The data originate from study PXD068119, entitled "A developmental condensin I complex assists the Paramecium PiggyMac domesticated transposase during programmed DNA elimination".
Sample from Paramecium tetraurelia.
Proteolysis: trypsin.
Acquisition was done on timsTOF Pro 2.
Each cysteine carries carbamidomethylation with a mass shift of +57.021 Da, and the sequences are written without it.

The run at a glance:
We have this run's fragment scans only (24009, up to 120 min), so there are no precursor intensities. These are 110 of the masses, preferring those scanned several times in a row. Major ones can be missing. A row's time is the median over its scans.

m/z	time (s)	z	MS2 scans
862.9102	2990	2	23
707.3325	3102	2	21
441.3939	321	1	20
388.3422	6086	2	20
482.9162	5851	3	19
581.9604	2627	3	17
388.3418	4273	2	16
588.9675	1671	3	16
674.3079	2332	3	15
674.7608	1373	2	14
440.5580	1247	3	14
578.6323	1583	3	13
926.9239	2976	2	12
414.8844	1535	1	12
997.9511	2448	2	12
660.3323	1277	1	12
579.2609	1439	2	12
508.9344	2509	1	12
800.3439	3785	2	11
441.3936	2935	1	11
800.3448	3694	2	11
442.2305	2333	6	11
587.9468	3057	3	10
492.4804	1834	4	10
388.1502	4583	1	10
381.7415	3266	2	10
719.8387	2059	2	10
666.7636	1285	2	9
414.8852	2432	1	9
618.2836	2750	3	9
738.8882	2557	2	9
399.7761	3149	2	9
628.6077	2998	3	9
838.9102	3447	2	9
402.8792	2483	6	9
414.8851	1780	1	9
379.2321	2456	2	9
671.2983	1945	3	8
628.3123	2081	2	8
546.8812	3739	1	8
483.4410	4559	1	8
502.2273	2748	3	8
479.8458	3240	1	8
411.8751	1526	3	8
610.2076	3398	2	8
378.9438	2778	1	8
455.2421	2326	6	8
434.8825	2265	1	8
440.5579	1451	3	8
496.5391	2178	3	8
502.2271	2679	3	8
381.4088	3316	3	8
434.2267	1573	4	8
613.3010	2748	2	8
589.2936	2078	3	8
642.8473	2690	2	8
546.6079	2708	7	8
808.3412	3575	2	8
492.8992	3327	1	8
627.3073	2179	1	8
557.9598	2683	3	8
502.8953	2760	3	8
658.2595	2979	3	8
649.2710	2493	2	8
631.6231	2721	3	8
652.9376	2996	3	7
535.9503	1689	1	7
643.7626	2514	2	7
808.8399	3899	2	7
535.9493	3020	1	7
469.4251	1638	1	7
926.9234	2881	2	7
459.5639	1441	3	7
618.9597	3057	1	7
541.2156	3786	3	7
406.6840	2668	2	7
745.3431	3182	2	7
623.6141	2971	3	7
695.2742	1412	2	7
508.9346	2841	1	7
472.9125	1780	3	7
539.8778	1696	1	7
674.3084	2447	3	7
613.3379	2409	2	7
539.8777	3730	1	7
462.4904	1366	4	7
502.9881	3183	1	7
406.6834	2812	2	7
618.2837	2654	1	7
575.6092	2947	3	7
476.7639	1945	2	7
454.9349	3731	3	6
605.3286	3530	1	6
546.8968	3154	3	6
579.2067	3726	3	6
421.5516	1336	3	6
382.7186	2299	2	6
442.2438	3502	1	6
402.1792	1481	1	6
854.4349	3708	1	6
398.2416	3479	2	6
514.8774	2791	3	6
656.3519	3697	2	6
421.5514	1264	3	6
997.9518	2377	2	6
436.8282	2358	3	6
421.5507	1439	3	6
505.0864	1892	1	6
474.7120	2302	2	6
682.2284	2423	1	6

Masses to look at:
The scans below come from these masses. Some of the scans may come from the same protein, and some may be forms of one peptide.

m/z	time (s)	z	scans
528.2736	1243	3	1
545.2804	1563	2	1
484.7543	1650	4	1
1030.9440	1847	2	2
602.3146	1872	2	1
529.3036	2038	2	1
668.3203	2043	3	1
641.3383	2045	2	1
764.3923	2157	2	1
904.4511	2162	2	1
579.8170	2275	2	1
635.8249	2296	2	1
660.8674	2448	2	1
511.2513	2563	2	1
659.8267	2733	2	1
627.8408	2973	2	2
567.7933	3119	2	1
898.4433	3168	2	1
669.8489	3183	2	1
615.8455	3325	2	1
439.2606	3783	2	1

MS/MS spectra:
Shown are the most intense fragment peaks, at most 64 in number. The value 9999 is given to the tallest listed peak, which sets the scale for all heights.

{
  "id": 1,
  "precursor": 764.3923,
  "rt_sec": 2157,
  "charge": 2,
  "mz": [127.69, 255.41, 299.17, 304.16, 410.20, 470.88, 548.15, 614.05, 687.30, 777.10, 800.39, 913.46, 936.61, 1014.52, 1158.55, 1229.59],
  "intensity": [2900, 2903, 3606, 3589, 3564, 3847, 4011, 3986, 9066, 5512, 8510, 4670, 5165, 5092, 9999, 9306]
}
Peptide: QAVAGSTIIGPNDER, strong
Matched peaks: 299.17 b3, 304.16 y2, 410.20 b5-17, 687.30 y6, 800.39 y7, 1014.52 y9

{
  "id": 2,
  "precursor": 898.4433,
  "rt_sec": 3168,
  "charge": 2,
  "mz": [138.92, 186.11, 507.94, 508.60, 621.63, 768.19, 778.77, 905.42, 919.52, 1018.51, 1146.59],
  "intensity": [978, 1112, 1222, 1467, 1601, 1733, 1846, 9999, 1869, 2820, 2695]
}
Peptide: LGTNYTQLPVNCPYR, weak
Matched peaks: 905.42 y7, 1018.51 y8, 1146.59 y9

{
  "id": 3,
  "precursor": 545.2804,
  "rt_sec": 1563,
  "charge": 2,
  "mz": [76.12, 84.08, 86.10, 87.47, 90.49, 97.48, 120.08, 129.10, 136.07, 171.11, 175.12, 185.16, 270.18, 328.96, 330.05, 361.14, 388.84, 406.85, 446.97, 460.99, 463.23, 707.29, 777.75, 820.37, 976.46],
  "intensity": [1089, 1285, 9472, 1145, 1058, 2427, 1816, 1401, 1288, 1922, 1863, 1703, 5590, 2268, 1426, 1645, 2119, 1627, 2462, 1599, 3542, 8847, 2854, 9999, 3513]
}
Peptide: LGVIEDSSNR, very strong
Matched peaks: 86.10 L/I immonium, 171.11 b2, 175.12 y1, 270.18 b3, 463.23 y4, 707.29 y6, 820.37 y7, 976.46 y9

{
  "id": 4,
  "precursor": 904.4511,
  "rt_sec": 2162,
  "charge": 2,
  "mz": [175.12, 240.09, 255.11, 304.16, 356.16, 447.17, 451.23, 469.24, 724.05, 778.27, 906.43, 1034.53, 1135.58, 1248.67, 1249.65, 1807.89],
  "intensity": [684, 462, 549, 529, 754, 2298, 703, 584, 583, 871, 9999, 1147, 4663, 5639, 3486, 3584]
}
Peptide: ASQCIITKPYLNEDR, strong
Matched peaks: 175.12 y1, 447.17 b4, 906.43 y7, 1034.53 y8, 1135.58 y9, 1248.67 y10, 1807.89 precursor

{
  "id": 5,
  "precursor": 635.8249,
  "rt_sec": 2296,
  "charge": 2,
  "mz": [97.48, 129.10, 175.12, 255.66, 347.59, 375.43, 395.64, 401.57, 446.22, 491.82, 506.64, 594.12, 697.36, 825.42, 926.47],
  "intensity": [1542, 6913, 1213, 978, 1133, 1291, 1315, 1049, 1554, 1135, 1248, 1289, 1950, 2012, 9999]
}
Peptide: TDKTQFFLDR, strong
Matched peaks: 175.12 y1, 446.22 b4, 697.36 y5, 825.42 y6, 926.47 y7

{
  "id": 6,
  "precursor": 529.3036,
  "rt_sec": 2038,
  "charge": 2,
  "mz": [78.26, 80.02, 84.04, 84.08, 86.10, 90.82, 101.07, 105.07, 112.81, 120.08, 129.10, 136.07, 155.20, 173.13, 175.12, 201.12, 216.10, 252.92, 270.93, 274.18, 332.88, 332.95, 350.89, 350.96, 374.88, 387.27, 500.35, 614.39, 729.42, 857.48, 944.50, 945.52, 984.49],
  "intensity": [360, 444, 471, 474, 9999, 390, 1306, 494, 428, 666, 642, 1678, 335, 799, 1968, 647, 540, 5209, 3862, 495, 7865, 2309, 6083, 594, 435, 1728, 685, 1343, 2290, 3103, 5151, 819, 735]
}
Peptide: ISQDNIIVR, very strong
Matched peaks: 84.04 Q-17 immonium, 86.10 L/I immonium, 101.07 Q immonium, 173.13 a2, 175.12 y1, 201.12 b2, 216.10 internal SQ, 274.18 y2, 387.27 y3, 500.35 y4, 614.39 y5, 729.42 y6, 857.48 y7, 944.50 y8

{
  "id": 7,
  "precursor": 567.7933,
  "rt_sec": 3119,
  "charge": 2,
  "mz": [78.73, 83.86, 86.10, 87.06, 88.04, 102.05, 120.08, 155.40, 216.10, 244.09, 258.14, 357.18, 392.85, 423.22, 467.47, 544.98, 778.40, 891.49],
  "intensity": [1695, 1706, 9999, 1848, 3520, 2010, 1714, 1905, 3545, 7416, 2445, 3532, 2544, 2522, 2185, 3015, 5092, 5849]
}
Peptide: NELQNIFEK, moderate
Matched peaks: 86.10 L/I immonium, 87.06 a1, 102.05 E immonium, 120.08 F immonium, 216.10 a2, 244.09 b2, 258.14 y2-18, 357.18 b3, 423.22 y3, 778.40 y6, 891.49 y7

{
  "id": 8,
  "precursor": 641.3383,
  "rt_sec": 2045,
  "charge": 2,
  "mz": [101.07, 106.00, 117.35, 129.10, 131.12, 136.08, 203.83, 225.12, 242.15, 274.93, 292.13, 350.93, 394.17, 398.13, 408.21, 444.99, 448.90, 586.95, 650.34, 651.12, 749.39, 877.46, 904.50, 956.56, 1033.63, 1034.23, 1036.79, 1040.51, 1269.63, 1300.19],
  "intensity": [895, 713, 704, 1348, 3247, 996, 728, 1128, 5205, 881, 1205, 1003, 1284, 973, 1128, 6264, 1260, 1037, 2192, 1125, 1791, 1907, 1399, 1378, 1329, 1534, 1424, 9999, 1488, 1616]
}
Peptide: IQYQVIESSSK, very strong
Matched peaks: 101.07 Q immonium, 129.10 y1-18, 136.08 Y immonium, 225.12 b2-17, 242.15 b2, 292.13 internal QY, 408.21 y4, 650.34 y6, 749.39 y7, 877.46 y8, 1040.51 y9

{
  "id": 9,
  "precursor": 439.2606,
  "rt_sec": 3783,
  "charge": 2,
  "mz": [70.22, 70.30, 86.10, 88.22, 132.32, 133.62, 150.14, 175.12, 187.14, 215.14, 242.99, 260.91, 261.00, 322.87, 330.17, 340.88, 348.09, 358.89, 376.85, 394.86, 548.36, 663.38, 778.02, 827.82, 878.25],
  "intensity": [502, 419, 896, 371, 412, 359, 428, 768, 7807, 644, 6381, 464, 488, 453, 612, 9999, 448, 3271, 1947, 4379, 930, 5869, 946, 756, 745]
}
Peptide: TLDILFR, very weak or TLDLLFR, very weak
The I/L forms fit the peaks equally well.
Matched peaks, taking the likeliest candidate: 86.10 L/I immonium, 175.12 y1, 187.14 a2, 215.14 b2, 330.17 b3, 548.36 y4, 663.38 y5

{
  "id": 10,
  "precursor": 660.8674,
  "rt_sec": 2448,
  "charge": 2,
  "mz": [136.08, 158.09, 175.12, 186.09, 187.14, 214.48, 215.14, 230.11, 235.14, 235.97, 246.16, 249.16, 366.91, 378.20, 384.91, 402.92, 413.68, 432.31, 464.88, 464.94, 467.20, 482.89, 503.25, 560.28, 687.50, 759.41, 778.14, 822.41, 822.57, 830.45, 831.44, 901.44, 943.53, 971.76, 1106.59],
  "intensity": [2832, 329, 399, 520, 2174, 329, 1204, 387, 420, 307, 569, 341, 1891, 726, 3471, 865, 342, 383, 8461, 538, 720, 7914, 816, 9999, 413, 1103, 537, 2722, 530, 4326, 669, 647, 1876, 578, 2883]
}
Peptide: TIYLANQQTLR, very strong
Matched peaks: 136.08 Y immonium, 158.09 y1-17, 175.12 y1, 187.14 a2, 215.14 b2, 378.20 b3, 759.41 y6, 830.45 y7, 943.53 y8, 1106.59 y9

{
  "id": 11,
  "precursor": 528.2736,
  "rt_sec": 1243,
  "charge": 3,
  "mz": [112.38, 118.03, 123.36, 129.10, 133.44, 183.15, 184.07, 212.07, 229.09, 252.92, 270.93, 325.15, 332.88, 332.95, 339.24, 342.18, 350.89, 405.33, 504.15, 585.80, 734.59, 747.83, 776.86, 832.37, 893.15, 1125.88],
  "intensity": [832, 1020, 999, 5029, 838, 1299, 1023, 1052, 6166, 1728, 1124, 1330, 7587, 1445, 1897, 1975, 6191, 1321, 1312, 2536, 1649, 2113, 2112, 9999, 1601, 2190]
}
Peptide: NNIAPLKPDEESQK, strong
Matched peaks: 129.10 y1-18, 212.07 b2-17, 229.09 b2, 325.15 b3-17, 339.24 internal PLK, 342.18 b3, 585.80 y10^2, 832.37 y7

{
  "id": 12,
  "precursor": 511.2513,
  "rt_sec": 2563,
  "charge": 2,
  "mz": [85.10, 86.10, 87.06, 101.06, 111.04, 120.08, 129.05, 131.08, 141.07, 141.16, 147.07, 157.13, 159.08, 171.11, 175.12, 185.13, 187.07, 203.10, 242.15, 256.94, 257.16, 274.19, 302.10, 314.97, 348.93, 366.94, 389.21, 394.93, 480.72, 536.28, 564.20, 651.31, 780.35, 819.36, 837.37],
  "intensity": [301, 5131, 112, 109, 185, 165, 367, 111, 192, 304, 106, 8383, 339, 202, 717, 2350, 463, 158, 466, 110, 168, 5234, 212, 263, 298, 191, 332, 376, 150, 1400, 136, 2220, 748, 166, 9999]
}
Peptide: ALGEDFDVR, very strong
Matched peaks: 86.10 L/I immonium, 120.08 F immonium, 157.13 a2, 159.08 internal GE-28, 171.11 internal LG, 175.12 y1, 185.13 b2, 187.07 internal GE, 242.15 b3, 257.16 y2-17, 274.19 y2, 302.10 internal GED, 389.21 y3, 536.28 y4, 651.31 y5, 780.35 y6, 819.36 y7-18, 837.37 y7

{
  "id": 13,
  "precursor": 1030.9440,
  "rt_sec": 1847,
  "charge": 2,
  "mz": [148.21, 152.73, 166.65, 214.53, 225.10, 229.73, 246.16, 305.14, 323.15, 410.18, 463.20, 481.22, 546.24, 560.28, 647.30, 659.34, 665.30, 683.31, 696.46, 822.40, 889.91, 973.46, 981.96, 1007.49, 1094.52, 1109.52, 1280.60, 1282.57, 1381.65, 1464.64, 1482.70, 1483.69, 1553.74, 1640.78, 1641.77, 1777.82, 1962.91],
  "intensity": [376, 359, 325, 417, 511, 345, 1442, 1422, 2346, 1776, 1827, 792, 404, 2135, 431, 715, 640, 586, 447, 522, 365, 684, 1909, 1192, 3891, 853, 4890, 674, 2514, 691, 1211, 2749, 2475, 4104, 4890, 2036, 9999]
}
Peptide: none found

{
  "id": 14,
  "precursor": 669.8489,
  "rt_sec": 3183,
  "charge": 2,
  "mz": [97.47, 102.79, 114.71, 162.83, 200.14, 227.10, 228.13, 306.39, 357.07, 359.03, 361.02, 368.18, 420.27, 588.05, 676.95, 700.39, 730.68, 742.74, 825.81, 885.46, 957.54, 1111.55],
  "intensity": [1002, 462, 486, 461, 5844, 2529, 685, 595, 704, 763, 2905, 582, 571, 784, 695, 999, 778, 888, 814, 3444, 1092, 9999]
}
Peptide: NLPEANPDDLIK, strong
Matched peaks: 200.14 a2, 227.10 internal PE, 228.13 b2, 700.39 y6, 885.46 y8, 1111.55 y10

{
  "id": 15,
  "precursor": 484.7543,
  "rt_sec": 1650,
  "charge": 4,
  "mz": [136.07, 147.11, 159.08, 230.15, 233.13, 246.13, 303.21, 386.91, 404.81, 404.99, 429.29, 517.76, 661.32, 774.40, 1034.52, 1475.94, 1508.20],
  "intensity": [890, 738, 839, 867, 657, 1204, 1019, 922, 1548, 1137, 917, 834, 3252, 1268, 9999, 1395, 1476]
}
Peptide: ASQCIITKPYLNEDRK, strong
Matched peaks: 136.07 Y immonium, 147.11 y1, 159.08 b2, 230.15 internal TK, 303.21 y2, 517.76 y8^2, 661.32 y5, 774.40 y6, 1034.52 y8

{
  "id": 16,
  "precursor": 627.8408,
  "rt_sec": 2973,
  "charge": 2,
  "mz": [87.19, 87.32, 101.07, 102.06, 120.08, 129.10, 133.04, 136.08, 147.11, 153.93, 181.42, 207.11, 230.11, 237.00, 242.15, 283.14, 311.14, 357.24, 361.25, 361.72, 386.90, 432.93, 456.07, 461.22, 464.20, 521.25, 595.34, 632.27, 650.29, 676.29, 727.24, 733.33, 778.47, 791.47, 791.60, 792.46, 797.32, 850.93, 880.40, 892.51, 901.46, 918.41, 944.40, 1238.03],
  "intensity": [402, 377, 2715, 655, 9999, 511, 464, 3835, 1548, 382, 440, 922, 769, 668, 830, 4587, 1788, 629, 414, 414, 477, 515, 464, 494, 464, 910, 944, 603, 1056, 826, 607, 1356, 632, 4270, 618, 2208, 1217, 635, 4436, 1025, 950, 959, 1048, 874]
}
Peptide: FSQTPVAYLTK, very strong
Matched peaks: 101.07 Q immonium, 120.08 F immonium, 129.10 y1-18, 136.08 Y immonium, 147.11 y1, 207.11 a2, 361.25 y3, 595.34 y5, 791.47 y7, 892.51 y8

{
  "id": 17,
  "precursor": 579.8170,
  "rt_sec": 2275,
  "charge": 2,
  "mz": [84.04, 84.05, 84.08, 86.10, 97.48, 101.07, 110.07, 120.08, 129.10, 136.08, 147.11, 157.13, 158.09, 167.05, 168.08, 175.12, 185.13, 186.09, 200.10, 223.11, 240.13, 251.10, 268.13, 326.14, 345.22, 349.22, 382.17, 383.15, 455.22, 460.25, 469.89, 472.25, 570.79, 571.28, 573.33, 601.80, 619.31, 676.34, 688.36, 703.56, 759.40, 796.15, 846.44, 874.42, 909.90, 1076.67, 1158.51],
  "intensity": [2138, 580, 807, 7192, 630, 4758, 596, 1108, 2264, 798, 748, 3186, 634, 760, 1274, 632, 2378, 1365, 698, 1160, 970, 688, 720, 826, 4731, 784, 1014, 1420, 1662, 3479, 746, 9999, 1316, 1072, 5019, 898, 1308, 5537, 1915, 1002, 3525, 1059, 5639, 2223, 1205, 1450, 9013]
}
Peptide: IAQGLGFPNNK, very strong
Matched peaks: 84.04 Q-17 immonium, 84.08 K-17 immonium, 86.10 L/I immonium, 101.07 Q immonium, 120.08 F immonium, 129.10 y1-18, 147.11 y1, 157.13 a2, 185.13 b2, 326.14 internal PNN, 455.22 y4-17, 472.25 y4, 619.31 y5, 676.34 y6, 846.44 y8

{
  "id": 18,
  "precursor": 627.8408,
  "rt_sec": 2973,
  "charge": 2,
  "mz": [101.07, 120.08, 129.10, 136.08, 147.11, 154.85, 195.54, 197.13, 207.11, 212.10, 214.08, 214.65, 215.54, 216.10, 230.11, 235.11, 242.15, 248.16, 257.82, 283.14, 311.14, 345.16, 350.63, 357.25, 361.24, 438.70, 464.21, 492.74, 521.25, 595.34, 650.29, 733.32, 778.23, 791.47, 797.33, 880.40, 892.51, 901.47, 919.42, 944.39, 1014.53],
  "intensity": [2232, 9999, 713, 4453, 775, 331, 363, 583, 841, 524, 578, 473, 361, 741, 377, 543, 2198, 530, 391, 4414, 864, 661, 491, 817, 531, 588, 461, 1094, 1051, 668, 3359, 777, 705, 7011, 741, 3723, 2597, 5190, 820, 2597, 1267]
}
Same precursor as scan 16 and at about the same time. The peaks in common include that scan's y1, y3, y5, y7 and y8.
Peptide: FSQTPVAYLTK, very strong
Matched peaks: 101.07 Q immonium, 120.08 F immonium, 129.10 y1-18, 136.08 Y immonium, 147.11 y1, 197.13 internal PV, 207.11 a2, 212.10 internal QT-18, 216.10 internal SQ, 230.11 internal QT, 235.11 b2, 248.16 y2, 345.16 b3-18, 361.24 y3, 464.21 b4, 595.34 y5, 791.47 y7, 892.51 y8

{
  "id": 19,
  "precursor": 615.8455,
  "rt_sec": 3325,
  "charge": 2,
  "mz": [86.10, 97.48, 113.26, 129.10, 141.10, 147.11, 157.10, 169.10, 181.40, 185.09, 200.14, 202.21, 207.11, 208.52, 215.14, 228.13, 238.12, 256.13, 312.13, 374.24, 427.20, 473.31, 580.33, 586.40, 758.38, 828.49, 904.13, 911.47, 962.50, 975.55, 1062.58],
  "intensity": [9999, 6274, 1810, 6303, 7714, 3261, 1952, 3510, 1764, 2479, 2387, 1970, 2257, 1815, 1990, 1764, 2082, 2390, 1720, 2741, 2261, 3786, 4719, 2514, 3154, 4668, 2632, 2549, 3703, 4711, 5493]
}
Peptide: APSFNQIVNIK, very strong
Matched peaks: 86.10 L/I immonium, 129.10 y1-18, 141.10 a2, 147.11 y1, 157.10 internal PS-28, 169.10 b2, 185.09 internal PS, 228.13 a3, 238.12 b3-18, 256.13 b3, 374.24 y3, 473.31 y4, 580.33 y10^2, 586.40 y5, 758.38 b7, 828.49 y7, 975.55 y8, 1062.58 y9

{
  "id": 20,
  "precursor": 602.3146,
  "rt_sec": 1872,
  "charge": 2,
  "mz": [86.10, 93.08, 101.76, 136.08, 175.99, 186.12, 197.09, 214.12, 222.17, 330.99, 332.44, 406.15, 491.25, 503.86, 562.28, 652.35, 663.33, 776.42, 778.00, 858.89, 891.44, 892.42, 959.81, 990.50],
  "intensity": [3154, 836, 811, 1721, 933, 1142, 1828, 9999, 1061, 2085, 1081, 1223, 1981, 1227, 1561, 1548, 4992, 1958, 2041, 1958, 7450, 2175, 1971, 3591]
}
Peptide: VNVDLTATNEK, very strong
Matched peaks: 86.10 L/I immonium, 186.12 a2, 197.09 b2-17, 214.12 b2, 491.25 y4, 562.28 y5, 663.33 y6, 776.42 y7, 891.44 y8, 990.50 y9

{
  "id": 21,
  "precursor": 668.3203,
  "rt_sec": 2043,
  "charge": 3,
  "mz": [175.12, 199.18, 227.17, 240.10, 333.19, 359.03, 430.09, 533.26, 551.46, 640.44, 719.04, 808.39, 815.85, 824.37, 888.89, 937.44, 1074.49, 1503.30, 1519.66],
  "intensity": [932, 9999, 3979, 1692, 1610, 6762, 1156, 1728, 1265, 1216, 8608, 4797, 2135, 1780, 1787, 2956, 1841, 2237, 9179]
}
Peptide: LLEQSQETHEFQAETGR, very strong
Matched peaks: 175.12 y1, 199.18 a2, 227.17 b2, 333.19 y3, 533.26 y5, 808.39 y7, 815.85 y14-17^2, 824.37 y14^2, 888.89 y15^2, 937.44 y8, 1074.49 y9, 1519.66 y13

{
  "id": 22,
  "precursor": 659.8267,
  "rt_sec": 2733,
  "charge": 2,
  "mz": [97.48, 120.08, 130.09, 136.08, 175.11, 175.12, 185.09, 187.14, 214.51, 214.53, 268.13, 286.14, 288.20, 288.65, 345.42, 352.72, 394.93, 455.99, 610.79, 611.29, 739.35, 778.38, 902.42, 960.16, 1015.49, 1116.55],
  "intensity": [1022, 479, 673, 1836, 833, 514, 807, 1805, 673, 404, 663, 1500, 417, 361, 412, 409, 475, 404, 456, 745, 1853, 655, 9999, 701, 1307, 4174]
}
Peptide: TTTIYQCYIR, very strong
Matched peaks: 136.08 Y immonium, 175.11 a2, 175.12 y1, 185.09 b2-18, 286.14 b3-18, 288.20 y2, 611.29 y4, 739.35 y5, 902.42 y6, 1015.49 y7, 1116.55 y8

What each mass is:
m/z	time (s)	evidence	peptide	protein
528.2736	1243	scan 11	NNIAPLKPDEESQK	PtCenBP1
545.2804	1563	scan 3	LGVIEDSSNR	Histidine kinase/HSP90-like ATPase domain-containing protein (A0CNZ3)
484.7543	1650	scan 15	ASQCIITKPYLNEDRK	KOW domain-containing protein (A0E951)
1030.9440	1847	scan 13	unknown	-
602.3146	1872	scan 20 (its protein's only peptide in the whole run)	VNVDLTATNEK	Trichocyst matrix protein (A0DRE7) (rests on one peptide)
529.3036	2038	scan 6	ISQDNIIVR	Transmembrane protein (A0DLV2)
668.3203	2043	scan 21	LLEQSQETHEFQAETGR	Histidine kinase/HSP90-like ATPase domain-containing protein (A0CNZ3)
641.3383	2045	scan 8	IQYQVIESSSK	Transmembrane protein (A0DLV2)
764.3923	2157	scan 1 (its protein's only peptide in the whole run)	QAVAGSTIIGPNDER	Tr-type G domain-containing protein (A0D5J3) (rests on one peptide)
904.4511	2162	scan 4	ASQCIITKPYLNEDR	KOW domain-containing protein (A0E951)
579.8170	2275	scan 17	IAQGLGFPNNK	Catalase (A0DIN2)
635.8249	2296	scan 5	TDKTQFFLDR	KdB2
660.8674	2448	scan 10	TIYLANQQTLR	Uncharacterized protein (A0DLT7)
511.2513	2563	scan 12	ALGEDFDVR	KdB2
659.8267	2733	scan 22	TTTIYQCYIR	Uncharacterized protein (A0DLT7)
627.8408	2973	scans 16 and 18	FSQTPVAYLTK	Uncharacterized protein (A0EB63)
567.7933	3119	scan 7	NELQNIFEK (uncertain)	UBC core domain-containing protein (A0BSP4), if the peptide is right
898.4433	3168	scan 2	LGTNYTQLPVNCPYR (uncertain)	Catalase (A0DIN2), if the peptide is right
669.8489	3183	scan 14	NLPEANPDDLIK	PtCenBP1
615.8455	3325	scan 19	APSFNQIVNIK	Transmembrane protein (A0DLV2)
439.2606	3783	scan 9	TLDILFR (only a guess)	PtCenBP1, if the peptide is right

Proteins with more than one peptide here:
- Scans 3 and 21: 2 peptides of Histidine kinase/HSP90-like ATPase domain-containing protein (GSPATT00038779001, A0CNZ3). These scans cover residues 33-49 and 499-508 of its 849 residues.
- Scans 4 and 15: 2 peptides of KOW domain-containing protein (GSPATT00024549001, A0E951). These scans cover residues 100-115 of its 144 residues.
- Scans 5 and 12: 2 peptides of Chromosome undetermined scaffold_20, whole genome shotgun sequence (KdB2, Q3SD85). These scans cover residues 31-39 and 205-214 of its 315 residues.
- Scans 6, 8 and 19: 3 peptides of Transmembrane protein (GSPATT00039651001, A0DLV2). These scans cover residues 379-387, 1549-1559 and 1864-1874 of its 2286 residues.
- Scans 10 and 22: 2 peptides of Uncharacterized protein (GSPATT00039636001, A0DLT7). These scans cover residues 572-581 and 1003-1013 of its 1433 residues.
- Scans 11 and 14: 2 peptides of Centrin-binding protein, putative (PtCenBP1, Q3SE25). These scans cover residues 964-977 and 1294-1305 of its 3894 residues. Scan 9 may belong here too.